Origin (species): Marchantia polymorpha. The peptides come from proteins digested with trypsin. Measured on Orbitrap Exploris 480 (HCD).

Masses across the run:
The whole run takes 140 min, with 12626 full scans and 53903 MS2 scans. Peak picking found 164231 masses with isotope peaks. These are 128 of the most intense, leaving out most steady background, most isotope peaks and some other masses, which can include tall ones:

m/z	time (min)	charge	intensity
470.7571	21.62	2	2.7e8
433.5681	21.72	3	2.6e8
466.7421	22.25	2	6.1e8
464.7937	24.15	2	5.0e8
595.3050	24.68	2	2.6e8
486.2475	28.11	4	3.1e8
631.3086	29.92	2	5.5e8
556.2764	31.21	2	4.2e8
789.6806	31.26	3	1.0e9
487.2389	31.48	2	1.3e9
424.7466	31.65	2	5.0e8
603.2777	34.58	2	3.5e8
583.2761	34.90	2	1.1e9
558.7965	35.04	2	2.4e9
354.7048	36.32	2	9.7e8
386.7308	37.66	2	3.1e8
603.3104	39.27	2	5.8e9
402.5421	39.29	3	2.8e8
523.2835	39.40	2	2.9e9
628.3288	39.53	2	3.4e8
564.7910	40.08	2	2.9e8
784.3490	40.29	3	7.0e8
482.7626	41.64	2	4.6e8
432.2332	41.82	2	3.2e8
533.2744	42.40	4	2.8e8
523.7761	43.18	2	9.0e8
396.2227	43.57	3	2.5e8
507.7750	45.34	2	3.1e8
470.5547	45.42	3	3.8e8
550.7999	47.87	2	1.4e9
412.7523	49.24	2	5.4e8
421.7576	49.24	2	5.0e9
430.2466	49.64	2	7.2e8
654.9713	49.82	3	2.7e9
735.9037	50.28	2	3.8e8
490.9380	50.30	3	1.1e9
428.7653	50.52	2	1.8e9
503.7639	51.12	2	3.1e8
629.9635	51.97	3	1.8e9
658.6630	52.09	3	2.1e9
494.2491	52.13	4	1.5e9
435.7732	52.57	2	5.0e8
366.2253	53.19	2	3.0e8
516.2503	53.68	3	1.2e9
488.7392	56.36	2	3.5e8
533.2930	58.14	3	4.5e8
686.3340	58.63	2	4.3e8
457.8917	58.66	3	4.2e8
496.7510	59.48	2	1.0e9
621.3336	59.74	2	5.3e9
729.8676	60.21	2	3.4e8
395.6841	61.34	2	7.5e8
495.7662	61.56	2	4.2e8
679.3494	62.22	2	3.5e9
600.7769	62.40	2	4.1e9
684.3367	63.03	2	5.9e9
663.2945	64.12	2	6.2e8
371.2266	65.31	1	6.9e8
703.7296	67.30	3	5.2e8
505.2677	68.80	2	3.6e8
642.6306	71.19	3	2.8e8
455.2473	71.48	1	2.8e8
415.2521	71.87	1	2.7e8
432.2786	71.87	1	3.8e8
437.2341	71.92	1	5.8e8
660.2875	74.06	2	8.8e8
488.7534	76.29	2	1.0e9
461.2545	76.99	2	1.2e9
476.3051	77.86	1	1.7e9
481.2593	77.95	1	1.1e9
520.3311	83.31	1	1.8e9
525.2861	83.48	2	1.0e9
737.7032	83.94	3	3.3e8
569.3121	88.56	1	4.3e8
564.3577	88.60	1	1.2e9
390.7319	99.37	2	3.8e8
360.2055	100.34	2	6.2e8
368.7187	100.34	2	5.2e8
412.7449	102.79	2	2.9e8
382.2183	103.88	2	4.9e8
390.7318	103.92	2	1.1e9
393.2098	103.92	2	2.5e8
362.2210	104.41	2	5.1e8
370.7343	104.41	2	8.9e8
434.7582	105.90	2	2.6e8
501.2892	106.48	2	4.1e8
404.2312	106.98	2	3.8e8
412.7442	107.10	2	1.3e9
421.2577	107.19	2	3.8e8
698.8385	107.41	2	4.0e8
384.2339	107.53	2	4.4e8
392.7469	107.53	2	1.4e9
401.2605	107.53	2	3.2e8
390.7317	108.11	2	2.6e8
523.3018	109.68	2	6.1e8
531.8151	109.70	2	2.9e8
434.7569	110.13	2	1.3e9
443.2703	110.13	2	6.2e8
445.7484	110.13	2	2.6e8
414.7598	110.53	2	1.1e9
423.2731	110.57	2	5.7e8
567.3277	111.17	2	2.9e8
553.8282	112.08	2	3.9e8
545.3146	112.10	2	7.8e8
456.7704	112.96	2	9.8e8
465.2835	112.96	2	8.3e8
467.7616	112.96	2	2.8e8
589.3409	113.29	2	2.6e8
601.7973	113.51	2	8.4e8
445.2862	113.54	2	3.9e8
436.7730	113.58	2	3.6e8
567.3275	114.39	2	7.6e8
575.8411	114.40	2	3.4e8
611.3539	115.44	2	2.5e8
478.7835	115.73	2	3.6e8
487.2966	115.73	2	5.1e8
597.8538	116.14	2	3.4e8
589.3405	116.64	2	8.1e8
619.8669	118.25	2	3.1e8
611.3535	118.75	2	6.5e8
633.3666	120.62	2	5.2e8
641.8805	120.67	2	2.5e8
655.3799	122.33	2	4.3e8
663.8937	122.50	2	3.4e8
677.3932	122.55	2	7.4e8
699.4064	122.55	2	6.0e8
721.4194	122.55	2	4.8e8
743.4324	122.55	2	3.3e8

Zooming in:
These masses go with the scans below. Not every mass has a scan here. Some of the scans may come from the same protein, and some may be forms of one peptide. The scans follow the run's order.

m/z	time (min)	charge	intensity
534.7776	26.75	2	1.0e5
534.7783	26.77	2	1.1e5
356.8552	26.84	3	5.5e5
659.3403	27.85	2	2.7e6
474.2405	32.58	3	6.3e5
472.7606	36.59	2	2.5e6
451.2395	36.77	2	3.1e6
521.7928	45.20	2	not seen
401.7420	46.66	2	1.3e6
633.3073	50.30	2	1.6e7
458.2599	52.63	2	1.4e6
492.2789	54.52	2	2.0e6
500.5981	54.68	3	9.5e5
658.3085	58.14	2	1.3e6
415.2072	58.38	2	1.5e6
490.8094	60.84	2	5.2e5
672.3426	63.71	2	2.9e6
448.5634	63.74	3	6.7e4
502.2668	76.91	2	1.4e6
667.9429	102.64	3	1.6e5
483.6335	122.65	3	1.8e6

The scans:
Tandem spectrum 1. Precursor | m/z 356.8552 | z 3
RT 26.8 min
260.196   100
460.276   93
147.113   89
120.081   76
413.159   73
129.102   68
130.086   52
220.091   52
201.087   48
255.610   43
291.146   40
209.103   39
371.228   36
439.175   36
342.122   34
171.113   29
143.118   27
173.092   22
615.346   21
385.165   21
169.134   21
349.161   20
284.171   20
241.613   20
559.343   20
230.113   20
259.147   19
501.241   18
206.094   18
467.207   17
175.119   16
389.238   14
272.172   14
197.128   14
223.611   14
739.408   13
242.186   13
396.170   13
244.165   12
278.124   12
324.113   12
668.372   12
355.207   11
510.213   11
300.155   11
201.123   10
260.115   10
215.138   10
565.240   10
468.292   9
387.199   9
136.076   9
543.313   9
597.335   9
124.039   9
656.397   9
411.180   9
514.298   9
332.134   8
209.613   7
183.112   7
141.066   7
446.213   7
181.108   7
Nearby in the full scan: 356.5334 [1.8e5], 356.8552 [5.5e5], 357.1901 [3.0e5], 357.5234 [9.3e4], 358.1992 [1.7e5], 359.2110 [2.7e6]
Marked peaks: [(129.102, "y1-H2O"), (130.086, "y1-NH3"), (141.066, "b2-CH4SO"), (147.113, "y1"), (242.186, "y2-H2O"), (255.610, "b5^2"), (260.196, "y2"), (278.124, "b3-CH4SO"), (300.155, "int. VAE"), (324.113, "b3-H2O"), (342.122, "b3"), (349.161, "b4-CH4SO"), (371.228, "y3-H2O"), (385.165, "a4"), (389.238, "y3"), (413.159, "b4"), (446.213, "b5-CH4SO"), (460.276, "y4"), (510.213, "b5"), (559.343, "y5"), (656.397, "y6")]
Likeliest peptide: GM(+15.99)HAPVAELK [near certain]

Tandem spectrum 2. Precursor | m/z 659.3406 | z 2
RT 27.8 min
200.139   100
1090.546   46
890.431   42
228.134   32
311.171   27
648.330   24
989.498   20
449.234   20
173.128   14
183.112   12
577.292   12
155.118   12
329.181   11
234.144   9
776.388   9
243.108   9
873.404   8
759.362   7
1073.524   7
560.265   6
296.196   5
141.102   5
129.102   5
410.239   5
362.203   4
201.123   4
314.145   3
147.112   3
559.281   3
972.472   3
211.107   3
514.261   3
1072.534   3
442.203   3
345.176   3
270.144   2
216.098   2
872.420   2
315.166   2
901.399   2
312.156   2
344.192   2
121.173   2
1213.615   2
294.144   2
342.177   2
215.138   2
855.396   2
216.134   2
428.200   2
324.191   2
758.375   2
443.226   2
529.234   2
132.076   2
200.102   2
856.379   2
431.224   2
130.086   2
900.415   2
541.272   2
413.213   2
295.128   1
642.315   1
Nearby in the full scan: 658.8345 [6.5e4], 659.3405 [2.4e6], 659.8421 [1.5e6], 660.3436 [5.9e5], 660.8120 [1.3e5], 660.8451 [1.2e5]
Marked peaks: [(129.102, "y1-H2O"), (130.086, "y1-NH3"), (147.112, "y1"), (173.128, "int. TV-CO"), (183.112, "int. TV-H2O"), (200.102, "int. QA"), (200.139, "a2"), (201.123, "int. TV"), (211.107, "b2-NH3"), (215.138, "int. IT"), (216.098, "int. QS"), (216.134, "y2-H2O"), (228.134, "b2"), (234.144, "y2"), (243.108, "int. NQ"), (311.171, "b3-H2O"), (312.156, "b3-NH3"), (314.145, "int. NQA"), (315.166, "int. TVN"), (329.181, "b3"), (342.177, "int. VNQ"), (344.192, "y3-H2O"), (345.176, "y3-NH3"), (362.203, "y3"), (410.239, "b4-H2O"), (413.213, "int. VNQA"), (431.224, "y4-H2O"), (442.203, "int. NQAQ"), (443.226, "int. TVNQ"), (449.234, "y4"), (559.281, "y5-H2O"), (560.265, "y5-NH3"), (577.292, "y5"), (648.330, "y6"), (758.375, "y7-H2O"), (759.362, "y7-NH3"), (776.388, "y7"), (872.420, "y8-H2O"), (873.404, "y8-NH3"), (890.431, "y8"), (972.472, "y9-NH3"), (989.498, "y9"), (1072.534, "y10-H2O"), (1073.524, "y10-NH3"), (1090.546, "y10")]
Likeliest peptide: NITVNQAQSQSK [near certain]

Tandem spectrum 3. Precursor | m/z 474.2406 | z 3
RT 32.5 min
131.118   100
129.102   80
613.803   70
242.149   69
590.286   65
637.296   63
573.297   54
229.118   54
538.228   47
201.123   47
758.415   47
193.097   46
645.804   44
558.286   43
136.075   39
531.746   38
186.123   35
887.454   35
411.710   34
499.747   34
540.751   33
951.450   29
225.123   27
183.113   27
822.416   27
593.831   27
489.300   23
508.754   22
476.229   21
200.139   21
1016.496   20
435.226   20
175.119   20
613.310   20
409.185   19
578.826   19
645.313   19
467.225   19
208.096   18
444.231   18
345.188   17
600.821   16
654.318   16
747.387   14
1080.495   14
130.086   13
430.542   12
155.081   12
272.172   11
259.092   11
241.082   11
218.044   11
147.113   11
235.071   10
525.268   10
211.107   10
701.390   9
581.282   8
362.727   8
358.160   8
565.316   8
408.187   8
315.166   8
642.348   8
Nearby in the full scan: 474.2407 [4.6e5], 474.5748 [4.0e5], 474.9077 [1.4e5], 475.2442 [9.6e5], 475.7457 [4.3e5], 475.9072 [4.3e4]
Marked peaks: [(175.119, "y1"), (225.123, "b2-NH3"), (242.149, "b2"), (315.166, "int. EGK"), (345.188, "y3-CH4SO"), (358.160, "int. VEE"), (409.185, "y3"), (411.710, "y7^2"), (444.231, "y8-CH4SO^2"), (467.225, "y8-H2O^2"), (476.229, "y8^2"), (508.754, "y9-CH4SO^2"), (531.746, "y9-H2O^2"), (538.228, "y4"), (540.751, "y9^2"), (558.286, "y10-CH4SO^2"), (573.297, "y5-CH4SO"), (590.286, "y10^2"), (637.296, "y5"), (645.313, "y11-H2O^2"), (645.804, "y11-NH3^2"), (654.318, "y11^2"), (701.390, "y6-CH4SO"), (747.387, "y6-H2O"), (758.415, "y7-CH4SO"), (822.416, "y7"), (887.454, "y8-CH4SO"), (951.450, "y8"), (1016.496, "y9-CH4SO"), (1080.495, "y9")]
Likeliest peptide: LQVEEGKVESM(+15.99)R [near certain]

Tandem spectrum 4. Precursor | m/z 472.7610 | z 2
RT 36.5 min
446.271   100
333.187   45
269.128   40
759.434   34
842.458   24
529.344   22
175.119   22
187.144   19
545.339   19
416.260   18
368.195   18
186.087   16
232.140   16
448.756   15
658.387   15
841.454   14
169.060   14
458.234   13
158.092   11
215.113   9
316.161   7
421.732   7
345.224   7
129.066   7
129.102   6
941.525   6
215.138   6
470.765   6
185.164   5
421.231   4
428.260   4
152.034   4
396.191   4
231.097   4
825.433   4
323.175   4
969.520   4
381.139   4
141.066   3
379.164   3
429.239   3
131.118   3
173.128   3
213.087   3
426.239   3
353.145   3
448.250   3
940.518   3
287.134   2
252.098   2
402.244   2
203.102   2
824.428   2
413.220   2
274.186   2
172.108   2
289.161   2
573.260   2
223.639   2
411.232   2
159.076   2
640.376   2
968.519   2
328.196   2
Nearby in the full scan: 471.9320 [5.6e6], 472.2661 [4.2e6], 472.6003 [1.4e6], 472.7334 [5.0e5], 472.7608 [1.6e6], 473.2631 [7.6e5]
Marked peaks: [(158.092, "a2"), (169.060, "b2-NH3"), (175.119, "y1"), (186.087, "b2"), (274.186, "y2"), (287.134, "b3"), (328.196, "y3-NH3"), (345.224, "y3"), (416.260, "y4"), (529.344, "y5"), (640.376, "y6-H2O"), (658.387, "y6"), (759.434, "y7")]
Likeliest peptide: GQTELAAVR [near certain]

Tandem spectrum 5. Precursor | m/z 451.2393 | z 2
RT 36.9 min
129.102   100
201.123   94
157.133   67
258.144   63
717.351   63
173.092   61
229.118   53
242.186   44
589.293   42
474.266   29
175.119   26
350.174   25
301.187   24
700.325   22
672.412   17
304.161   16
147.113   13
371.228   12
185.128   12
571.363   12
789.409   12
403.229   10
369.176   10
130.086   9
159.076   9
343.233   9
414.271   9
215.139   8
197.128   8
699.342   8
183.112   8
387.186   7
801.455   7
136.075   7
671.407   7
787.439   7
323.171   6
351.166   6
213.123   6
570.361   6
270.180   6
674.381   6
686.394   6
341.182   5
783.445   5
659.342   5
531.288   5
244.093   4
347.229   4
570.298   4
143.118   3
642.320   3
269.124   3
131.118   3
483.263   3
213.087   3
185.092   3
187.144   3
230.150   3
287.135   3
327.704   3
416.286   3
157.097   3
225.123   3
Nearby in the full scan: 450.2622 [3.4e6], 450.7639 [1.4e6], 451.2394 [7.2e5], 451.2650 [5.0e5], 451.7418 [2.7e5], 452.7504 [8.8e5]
Marked peaks: [(157.133, "a2"), (175.119, "y1"), (185.128, "b2"), (287.135, "y2-NH3"), (304.161, "y2"), (350.174, "y6-H2O^2"), (403.229, "y3"), (474.266, "y4"), (589.293, "y5"), (699.342, "y6-H2O"), (700.325, "y6-NH3"), (717.351, "y6")]
Likeliest peptide: ALQDAVER [near certain]

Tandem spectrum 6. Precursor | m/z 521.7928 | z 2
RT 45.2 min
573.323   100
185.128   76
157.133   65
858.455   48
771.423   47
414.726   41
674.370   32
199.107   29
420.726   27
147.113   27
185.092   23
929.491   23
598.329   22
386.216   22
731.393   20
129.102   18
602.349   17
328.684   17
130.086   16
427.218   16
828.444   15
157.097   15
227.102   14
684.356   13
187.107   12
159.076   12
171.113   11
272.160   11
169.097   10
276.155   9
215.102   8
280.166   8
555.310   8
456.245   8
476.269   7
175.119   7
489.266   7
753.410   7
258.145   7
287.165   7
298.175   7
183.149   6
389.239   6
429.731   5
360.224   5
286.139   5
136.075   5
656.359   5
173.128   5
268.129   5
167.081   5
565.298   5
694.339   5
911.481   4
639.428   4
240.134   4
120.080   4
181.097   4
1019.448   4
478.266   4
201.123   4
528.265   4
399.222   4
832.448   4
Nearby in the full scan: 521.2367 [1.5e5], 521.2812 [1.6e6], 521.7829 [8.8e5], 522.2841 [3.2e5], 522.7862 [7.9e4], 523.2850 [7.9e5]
Marked peaks: [(129.102, "y1-H2O"), (130.086, "y1-NH3"), (147.113, "y1"), (157.097, "int. SP-CO"), (157.133, "a2"), (159.076, "int. AS"), (167.081, "int. SP-H2O"), (171.113, "int. PT-CO"), (173.128, "int. SL-CO"), (181.097, "int. PT-H2O"), (185.092, "int. SP"), (185.128, "b2"), (199.107, "int. PT"), (201.123, "int. SL"), (258.145, "y2-H2O"), (268.129, "int. SPT-H2O"), (272.160, "b3"), (276.155, "y2"), (280.166, "int. PSL-H2O"), (286.139, "int. SPT"), (287.165, "y5^2"), (298.175, "int. PSL"), (328.684, "y6-H2O^2"), (386.216, "y7^2"), (389.239, "y3"), (399.222, "int. TPSL"), (420.726, "y8-H2O^2"), (427.218, "int. PSLE"), (429.731, "y8^2"), (456.245, "y9-H2O^2"), (476.269, "y4"), (555.310, "y5-H2O"), (573.323, "y5"), (656.359, "y6-H2O"), (674.370, "y6"), (753.410, "y7-H2O"), (771.423, "y7"), (858.455, "y8"), (911.481, "y9-H2O"), (929.491, "y9")]
Likeliest peptide: LASPTPSLEK [near certain]

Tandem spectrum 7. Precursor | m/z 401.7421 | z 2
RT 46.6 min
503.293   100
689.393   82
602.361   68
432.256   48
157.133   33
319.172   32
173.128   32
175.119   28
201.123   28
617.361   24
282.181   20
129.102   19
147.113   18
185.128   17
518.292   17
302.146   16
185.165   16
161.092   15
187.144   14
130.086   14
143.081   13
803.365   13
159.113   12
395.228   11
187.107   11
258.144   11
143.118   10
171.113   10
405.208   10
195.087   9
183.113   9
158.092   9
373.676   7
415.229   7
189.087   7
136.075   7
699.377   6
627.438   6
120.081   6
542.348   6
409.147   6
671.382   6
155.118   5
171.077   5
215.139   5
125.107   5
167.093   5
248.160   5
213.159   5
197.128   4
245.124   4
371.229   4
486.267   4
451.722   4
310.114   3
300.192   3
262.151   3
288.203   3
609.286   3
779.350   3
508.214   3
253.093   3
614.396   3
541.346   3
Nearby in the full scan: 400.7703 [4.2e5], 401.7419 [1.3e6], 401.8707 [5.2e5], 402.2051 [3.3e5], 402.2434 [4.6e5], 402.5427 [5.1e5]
Marked peaks: [(143.118, "int. VA-CO"), (157.133, "int. AI-CO"), (158.092, "y1-NH3"), (159.113, "int. SV-CO"), (171.113, "int. VA"), (173.128, "a2"), (175.119, "y1"), (183.113, "b2-H2O"), (185.128, "int. AI"), (187.107, "int. SV"), (201.123, "b2"), (245.124, "y2-NH3"), (258.144, "int. SVA"), (262.151, "y2"), (282.181, "b3-H2O"), (300.192, "b3"), (302.146, "y3-NH3"), (319.172, "y3"), (371.229, "b4"), (415.229, "y4-NH3"), (432.256, "y4"), (486.267, "y5-NH3"), (503.293, "y5"), (602.361, "y6"), (671.382, "y7-H2O"), (689.393, "y7")]
Likeliest peptide: LSVAIGSR [near certain]

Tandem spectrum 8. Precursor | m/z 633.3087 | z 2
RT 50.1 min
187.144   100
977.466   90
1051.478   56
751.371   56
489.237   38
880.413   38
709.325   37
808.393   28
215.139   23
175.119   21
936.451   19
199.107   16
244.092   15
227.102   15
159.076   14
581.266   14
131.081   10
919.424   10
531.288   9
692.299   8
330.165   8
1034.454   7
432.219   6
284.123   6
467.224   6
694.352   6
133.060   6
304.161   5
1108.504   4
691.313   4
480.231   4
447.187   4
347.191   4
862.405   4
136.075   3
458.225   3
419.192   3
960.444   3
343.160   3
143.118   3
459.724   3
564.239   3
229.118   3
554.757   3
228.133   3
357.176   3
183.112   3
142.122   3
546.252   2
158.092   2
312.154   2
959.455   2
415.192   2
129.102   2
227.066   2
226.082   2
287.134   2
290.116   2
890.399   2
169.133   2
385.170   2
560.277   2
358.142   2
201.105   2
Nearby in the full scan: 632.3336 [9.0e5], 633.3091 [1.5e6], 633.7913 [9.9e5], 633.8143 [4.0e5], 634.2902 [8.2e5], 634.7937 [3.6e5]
Marked peaks: [(136.075, "immonium Y"), (158.092, "y1-NH3"), (175.119, "y1"), (187.144, "a2"), (215.139, "b2"), (228.133, "int. QV"), (229.118, "int. LD"), (244.092, "int. DQ"), (287.134, "y2-NH3"), (304.161, "y2"), (312.154, "b3-H2O"), (330.165, "b3"), (343.160, "int. DQV"), (357.176, "int. LDQ"), (458.225, "b4"), (459.724, "y7-H2O^2"), (467.224, "y3"), (564.239, "y4-NH3"), (581.266, "y4"), (691.313, "y5-H2O"), (692.299, "y5-NH3"), (709.325, "y5"), (808.393, "y6"), (919.424, "y7-NH3"), (936.451, "y7"), (1034.454, "y8-NH3"), (1051.478, "y8")]
Likeliest peptide: TLDQVQNYER [near certain]

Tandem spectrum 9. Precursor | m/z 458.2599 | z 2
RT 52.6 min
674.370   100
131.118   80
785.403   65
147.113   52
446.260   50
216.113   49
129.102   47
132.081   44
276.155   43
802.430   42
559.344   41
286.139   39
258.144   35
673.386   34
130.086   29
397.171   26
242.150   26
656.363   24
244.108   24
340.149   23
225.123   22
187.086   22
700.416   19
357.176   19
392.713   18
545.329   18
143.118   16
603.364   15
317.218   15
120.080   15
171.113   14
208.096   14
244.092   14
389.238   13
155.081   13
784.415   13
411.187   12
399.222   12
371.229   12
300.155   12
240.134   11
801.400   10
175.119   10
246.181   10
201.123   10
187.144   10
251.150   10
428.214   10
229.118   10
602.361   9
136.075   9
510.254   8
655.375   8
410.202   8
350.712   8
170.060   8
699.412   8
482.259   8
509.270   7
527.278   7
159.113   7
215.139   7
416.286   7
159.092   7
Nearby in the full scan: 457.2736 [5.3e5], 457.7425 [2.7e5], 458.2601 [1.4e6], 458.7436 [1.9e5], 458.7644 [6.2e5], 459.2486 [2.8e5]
Marked peaks: [(129.102, "y1-H2O"), (130.086, "y1-NH3"), (143.118, "int. LG-CO"), (147.113, "y1"), (171.113, "int. LG"), (201.123, "int. DL-CO"), (225.123, "b2-NH3"), (229.118, "int. DL"), (242.150, "b2"), (244.092, "int. QD"), (258.144, "y2-H2O"), (276.155, "y2"), (286.139, "int. DLG"), (300.155, "int. GLE"), (340.149, "b3-NH3"), (357.176, "b3"), (371.229, "y3-H2O"), (389.238, "y3"), (392.713, "y7-H2O^2"), (399.222, "int. DLGL"), (446.260, "y4"), (509.270, "b5-H2O"), (510.254, "b5-NH3"), (527.278, "b5"), (559.344, "y5"), (656.363, "y6-H2O"), (674.370, "y6"), (784.415, "y7-H2O"), (785.403, "y7-NH3"), (802.430, "y7")]
Likeliest peptide: LQDLGLEK [near certain]

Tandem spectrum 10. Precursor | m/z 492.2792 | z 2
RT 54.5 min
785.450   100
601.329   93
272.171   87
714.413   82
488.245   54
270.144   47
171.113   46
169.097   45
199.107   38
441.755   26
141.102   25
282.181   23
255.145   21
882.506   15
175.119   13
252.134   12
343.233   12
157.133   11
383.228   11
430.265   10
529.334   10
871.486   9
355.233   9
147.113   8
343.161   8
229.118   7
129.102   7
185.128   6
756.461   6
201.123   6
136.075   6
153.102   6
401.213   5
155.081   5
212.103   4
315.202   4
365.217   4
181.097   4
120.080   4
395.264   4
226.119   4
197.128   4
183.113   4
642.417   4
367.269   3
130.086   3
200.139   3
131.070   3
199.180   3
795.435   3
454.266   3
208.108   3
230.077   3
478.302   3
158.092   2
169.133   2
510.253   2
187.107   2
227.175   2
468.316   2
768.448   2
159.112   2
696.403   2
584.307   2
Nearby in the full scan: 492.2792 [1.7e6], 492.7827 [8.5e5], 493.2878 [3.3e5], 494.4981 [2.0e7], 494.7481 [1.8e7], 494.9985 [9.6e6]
Marked peaks: [(141.102, "int. PA-CO"), (157.133, "int. AL-CO"), (158.092, "y1-NH3"), (169.097, "int. PA"), (171.113, "a2"), (175.119, "y1"), (181.097, "b2-H2O"), (183.113, "int. LS-H2O"), (185.128, "int. AL"), (199.107, "b2"), (199.180, "int. LL-CO"), (201.123, "int. LS"), (227.175, "int. LL"), (252.134, "b3-H2O"), (255.145, "y2-NH3"), (270.144, "b3"), (272.171, "y2"), (282.181, "int. PAL"), (355.233, "a4"), (365.217, "b4-H2O"), (383.228, "b4"), (395.264, "int. PALL"), (401.213, "y3"), (441.755, "y8^2"), (478.302, "b5-H2O"), (488.245, "y4"), (584.307, "y5-NH3"), (601.329, "y5"), (696.403, "y6-H2O"), (714.413, "y6"), (785.450, "y7"), (882.506, "y8")]
Likeliest peptide: TPALLSEPR [near certain]

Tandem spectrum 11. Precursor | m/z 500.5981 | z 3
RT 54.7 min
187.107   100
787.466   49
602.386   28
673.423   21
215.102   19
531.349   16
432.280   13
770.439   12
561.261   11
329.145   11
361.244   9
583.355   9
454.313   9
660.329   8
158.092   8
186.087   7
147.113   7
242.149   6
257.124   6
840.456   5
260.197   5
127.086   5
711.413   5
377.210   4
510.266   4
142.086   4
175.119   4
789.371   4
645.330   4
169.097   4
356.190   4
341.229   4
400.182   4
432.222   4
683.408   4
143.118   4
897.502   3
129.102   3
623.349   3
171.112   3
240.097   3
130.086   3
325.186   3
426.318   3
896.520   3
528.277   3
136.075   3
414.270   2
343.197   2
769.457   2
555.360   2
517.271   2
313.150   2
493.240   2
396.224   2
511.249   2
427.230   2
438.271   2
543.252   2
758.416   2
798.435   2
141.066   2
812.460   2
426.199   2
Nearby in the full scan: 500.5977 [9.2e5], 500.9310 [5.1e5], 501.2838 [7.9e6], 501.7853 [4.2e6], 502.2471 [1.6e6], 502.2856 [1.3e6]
Marked peaks: [(127.086, "b2-NH3^2"), (158.092, "y1-NH3"), (175.119, "y1"), (341.229, "b3"), (426.318, "a4"), (432.222, "y3"), (454.313, "b4"), (543.252, "y4-H2O"), (555.360, "a5"), (561.261, "y4"), (583.355, "b5"), (660.329, "y5"), (711.413, "b6"), (789.371, "y6"), (812.460, "a7"), (840.456, "b7")]
Likeliest peptide: RLALEQEVEQER [near certain]
Likely also present: DVNAAVATIK [z=2] - y1 147.113, b2 215.102, y2 260.197, b3 329.145, y3 361.244, b4 400.182, y4 432.280, y5 531.349, y6 602.386, y7 673.423, y8 787.466

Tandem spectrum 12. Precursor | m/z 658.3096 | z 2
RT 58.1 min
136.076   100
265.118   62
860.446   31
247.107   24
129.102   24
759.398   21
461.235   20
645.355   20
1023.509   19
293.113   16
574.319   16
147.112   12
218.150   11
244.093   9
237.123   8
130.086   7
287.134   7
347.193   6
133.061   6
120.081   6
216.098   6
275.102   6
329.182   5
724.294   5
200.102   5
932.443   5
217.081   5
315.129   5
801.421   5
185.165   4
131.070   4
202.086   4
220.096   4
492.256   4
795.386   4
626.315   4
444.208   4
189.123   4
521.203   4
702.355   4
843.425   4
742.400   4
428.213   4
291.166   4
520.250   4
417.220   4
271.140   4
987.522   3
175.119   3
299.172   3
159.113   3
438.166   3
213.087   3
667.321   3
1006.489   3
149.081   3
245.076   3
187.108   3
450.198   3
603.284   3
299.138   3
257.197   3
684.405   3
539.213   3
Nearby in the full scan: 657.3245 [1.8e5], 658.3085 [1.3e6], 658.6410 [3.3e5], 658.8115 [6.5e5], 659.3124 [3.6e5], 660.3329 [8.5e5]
Marked peaks: [(129.102, "y1-H2O"), (130.086, "y1-NH3"), (136.076, "immonium Y"), (147.112, "y1"), (216.098, "int. TN"), (218.150, "y2"), (244.093, "int. NE"), (265.118, "a2"), (275.102, "b2-H2O"), (287.134, "int. TNA"), (293.113, "b2"), (299.172, "int. NAL"), (315.129, "int. NEA"), (329.182, "y3-H2O"), (347.193, "y3"), (428.213, "int. ALNE"), (438.166, "b3-H2O"), (444.208, "y4-NH3"), (450.198, "int. YTNA"), (461.235, "y4"), (539.213, "b4-H2O"), (574.319, "y5"), (645.355, "y6"), (724.294, "b6-H2O"), (759.398, "y7"), (843.425, "y8-NH3"), (860.446, "y8"), (1006.489, "y9-NH3"), (1023.509, "y9")]
Likeliest peptide: EYYTNALNEAK [near certain]

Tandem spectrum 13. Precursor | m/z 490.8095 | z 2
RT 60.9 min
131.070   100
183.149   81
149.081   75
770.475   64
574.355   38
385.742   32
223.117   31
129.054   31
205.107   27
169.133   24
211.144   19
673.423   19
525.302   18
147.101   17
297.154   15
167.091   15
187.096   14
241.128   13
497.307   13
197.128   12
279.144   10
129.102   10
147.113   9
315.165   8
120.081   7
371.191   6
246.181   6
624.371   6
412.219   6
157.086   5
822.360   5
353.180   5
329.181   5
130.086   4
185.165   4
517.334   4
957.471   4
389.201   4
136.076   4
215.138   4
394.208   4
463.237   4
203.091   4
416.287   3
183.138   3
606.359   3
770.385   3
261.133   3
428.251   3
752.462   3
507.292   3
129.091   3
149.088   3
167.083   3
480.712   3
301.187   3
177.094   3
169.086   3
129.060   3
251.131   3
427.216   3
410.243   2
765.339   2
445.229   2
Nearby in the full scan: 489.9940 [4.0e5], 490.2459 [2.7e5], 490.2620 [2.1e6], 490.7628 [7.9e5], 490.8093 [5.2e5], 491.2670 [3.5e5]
Marked peaks: [(129.102, "y1-H2O"), (130.086, "y1-NH3"), (147.113, "y1"), (183.149, "a2"), (211.144, "b2"), (246.181, "y2"), (315.165, "int. VGTG"), (329.181, "int. GTGI"), (385.742, "y8^2"), (412.219, "int. PVGTG"), (416.287, "y4"), (517.334, "y5"), (525.302, "int. PVGTGI"), (574.355, "y6"), (673.423, "y7"), (752.462, "y8-H2O"), (770.475, "y8")]
Likeliest peptide: PLPVGTGIVK [near certain]

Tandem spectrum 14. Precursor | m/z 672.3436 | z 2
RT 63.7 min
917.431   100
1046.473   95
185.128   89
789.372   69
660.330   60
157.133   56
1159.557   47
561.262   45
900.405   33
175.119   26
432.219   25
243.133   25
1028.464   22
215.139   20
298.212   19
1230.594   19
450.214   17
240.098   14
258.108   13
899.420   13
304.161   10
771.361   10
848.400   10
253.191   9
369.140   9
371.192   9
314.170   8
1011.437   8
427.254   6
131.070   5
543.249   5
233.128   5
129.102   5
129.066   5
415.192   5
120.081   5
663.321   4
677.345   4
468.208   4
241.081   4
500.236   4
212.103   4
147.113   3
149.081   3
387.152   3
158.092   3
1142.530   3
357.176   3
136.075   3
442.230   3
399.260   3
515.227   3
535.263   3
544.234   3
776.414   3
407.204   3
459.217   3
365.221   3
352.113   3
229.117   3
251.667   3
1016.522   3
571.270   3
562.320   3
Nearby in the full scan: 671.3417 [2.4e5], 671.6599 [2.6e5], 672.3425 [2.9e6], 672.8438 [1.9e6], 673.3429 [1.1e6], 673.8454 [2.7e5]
Relative to scan 11, this peptide measures about 156.10 Da lighter. Recurring here: scan 11's y1, y3, y4, y5 and y6. Shifted by that mass: scan 11's b3 to 185.128 (b2 here), b4 to 298.212 (b3 here), b5 to 427.254 (b4 here).
Marked peaks: [(157.133, "a2"), (158.092, "y1-NH3"), (175.119, "y1"), (185.128, "b2"), (215.139, "int. LE-CO"), (229.117, "int. EV"), (240.098, "int. EQ-H2O"), (243.133, "int. LE"), (258.108, "int. EQ"), (298.212, "b3"), (304.161, "y2"), (314.170, "int. ALE"), (357.176, "int. QEV"), (369.140, "int. EQE-H2O"), (371.192, "int. LEQ"), (387.152, "int. EQE"), (399.260, "a4"), (415.192, "y3-NH3"), (427.254, "b4"), (432.219, "y3"), (442.230, "int. ALEQ"), (450.214, "y7-H2O^2"), (459.217, "y7^2"), (500.236, "int. LEQE"), (515.227, "y8-NH3^2"), (543.249, "y4-H2O"), (544.234, "y4-NH3"), (561.262, "y4"), (660.330, "y5"), (771.361, "y6-H2O"), (789.372, "y6"), (899.420, "y7-H2O"), (900.405, "y7-NH3"), (917.431, "y7"), (1028.464, "y8-H2O"), (1046.473, "y8"), (1142.530, "y9-NH3"), (1159.557, "y9"), (1230.594, "y10")]
Likeliest peptide: LALEQEVEQER [near certain]

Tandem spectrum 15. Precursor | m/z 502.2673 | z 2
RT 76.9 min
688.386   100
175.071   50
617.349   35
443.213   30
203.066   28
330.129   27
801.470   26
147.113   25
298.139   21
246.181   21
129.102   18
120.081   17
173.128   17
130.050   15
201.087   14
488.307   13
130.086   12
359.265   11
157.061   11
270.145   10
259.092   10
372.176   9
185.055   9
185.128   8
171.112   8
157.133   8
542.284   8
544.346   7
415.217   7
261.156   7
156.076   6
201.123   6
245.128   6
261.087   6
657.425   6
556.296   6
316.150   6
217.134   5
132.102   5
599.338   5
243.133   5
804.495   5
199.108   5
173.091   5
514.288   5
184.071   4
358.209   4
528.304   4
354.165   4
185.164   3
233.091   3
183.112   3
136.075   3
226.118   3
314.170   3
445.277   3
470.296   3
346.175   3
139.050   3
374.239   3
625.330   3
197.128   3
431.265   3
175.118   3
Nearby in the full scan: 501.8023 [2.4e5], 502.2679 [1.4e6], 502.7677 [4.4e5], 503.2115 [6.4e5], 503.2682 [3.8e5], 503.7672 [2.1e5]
Marked peaks: [(129.102, "y1-H2O"), (130.086, "y1-NH3"), (147.113, "y1"), (157.133, "int. LA-CO"), (173.091, "int. AE-CO"), (173.128, "int. SL-CO"), (175.071, "a2"), (183.112, "int. SL-H2O"), (185.055, "b2-H2O"), (185.128, "int. LA"), (201.087, "int. AE"), (201.123, "int. SL"), (203.066, "b2"), (243.133, "int. EL"), (246.181, "y2"), (259.092, "int. EE"), (298.139, "b3-H2O"), (314.170, "int. LAE"), (316.150, "b3"), (330.129, "int. AEE"), (354.165, "int. EEL-H2O"), (359.265, "y3"), (372.176, "int. EEL"), (443.213, "int. LAEE"), (470.296, "y4-H2O"), (488.307, "y4"), (599.338, "y5-H2O"), (617.349, "y5"), (688.386, "y6"), (801.470, "y7")]
Likeliest peptide: DSLAEELVK [near certain]
Likely also present: TPFIVALNK [z=2] - b2 199.108, y2 261.156, b3 346.175, y3 374.239, y4 445.277, y5 544.346, y6 657.425, y7 804.495

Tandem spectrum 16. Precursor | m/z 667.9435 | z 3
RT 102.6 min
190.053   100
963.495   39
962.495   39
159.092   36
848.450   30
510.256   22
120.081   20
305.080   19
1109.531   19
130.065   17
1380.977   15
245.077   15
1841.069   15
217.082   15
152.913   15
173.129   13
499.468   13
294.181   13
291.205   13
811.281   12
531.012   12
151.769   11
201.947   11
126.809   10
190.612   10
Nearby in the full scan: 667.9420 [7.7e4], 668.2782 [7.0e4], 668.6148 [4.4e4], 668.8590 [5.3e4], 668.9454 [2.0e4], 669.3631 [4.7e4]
Marked peaks: [(120.081, "immonium F"), (159.092, "immonium W"), (190.053, "b1"), (217.082, "int. DT"), (245.077, "int. DE"), (294.181, "y2"), (305.080, "b2"), (510.256, "y4"), (848.450, "y7"), (962.495, "y9"), (963.495, "y9 M+1"), (1109.531, "y10")]
Likeliest peptide: (+42.01)-M(+15.99)DEGDTWM(+15.99)GGPQLDTFK [very likely]

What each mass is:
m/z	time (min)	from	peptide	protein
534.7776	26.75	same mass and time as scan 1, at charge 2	GM(+15.99)HAPVAELK	non-specific serine/threonine protein kinase (A0A2R6XW26)
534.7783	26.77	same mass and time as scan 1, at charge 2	GM(+15.99)HAPVAELK	non-specific serine/threonine protein kinase (A0A2R6XW26)
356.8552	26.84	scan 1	GM(+15.99)HAPVAELK	non-specific serine/threonine protein kinase (A0A2R6XW26)
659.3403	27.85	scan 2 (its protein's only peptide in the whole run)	NITVNQAQSQSK	RRM domain-containing protein (A0A176W0Y2) (rests on one peptide)
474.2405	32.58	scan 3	LQVEEGKVESM(+15.99)R	TATA element modulatory factor 1 TATA binding domain-containing protein (A0A2R6XIP2)
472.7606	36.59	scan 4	GQTELAAVR	TATA element modulatory factor 1 TATA binding domain-containing protein (A0A2R6XIP2)
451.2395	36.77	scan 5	ALQDAVER	TATA element modulatory factor 1 TATA binding domain-containing protein (A0A2R6XIP2)
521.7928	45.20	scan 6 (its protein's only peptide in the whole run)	LASPTPSLEK	Phytoene dehydrogenase (A0A176W9U0) (rests on one peptide)
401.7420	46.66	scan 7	LSVAIGSR	TATA element modulatory factor 1 TATA binding domain-containing protein (A0A2R6XIP2)
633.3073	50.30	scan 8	TLDQVQNYER	Serine/threonine-protein kinase RIO1 (A0A176VMG5)
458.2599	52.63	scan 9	LQDLGLEK	Sucrose synthase (A0A2R6W9W3)
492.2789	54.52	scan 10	TPALLSEPR	Serine/threonine-protein kinase RIO1 (A0A176VMG5)
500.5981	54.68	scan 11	RLALEQEVEQER	TATA element modulatory factor 1 TATA binding domain-containing protein (A0A2R6XIP2)
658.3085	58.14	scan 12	EYYTNALNEAK	TATA element modulatory factor 1 TATA binding domain-containing protein (A0A2R6XIP2)
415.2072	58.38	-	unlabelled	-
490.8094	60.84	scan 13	PLPVGTGIVK	Sucrose synthase (A0A2R6W9W3)
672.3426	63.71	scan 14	LALEQEVEQER	TATA element modulatory factor 1 TATA binding domain-containing protein (A0A2R6XIP2)
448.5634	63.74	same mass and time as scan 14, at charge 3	LALEQEVEQER	TATA element modulatory factor 1 TATA binding domain-containing protein (A0A2R6XIP2)
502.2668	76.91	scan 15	DSLAEELVK	TATA element modulatory factor 1 TATA binding domain-containing protein (A0A2R6XIP2)
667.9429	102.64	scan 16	(+42.01)-M(+15.99)DEGDTWM(+15.99)GGPQLDTFK	non-specific serine/threonine protein kinase (A0A2R6XW26)
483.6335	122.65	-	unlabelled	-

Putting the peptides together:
- Scans 1 and 16: 2 peptides of non-specific serine/threonine protein kinase (MARPO_0001s0303, A0A2R6XW26). These scans cover residues 1-17 and 503-512 of its 582 residues.
- Scans 3, 4, 5, 7, 11, 12, 14 and 15: 8 peptides of TATA element modulatory factor 1 TATA binding domain-containing protein (MARPO_0013s0180, A0A2R6XIP2). These scans cover residues 459-470, 479-506, 726-737, 868-876 and 947-954 of its 954 residues.
- Scans 8 and 10: 2 peptides of Serine/threonine-protein kinase RIO1 (AXG93_3719s1400, A0A176VMG5). These scans cover residues 447-456 and 488-496 of its 600 residues.
- Scans 9 and 13: 2 peptides of Sucrose synthase (MARPO_0122s0057, A0A2R6W9W3). These scans cover residues 228-235 and 821-830 of its 832 residues.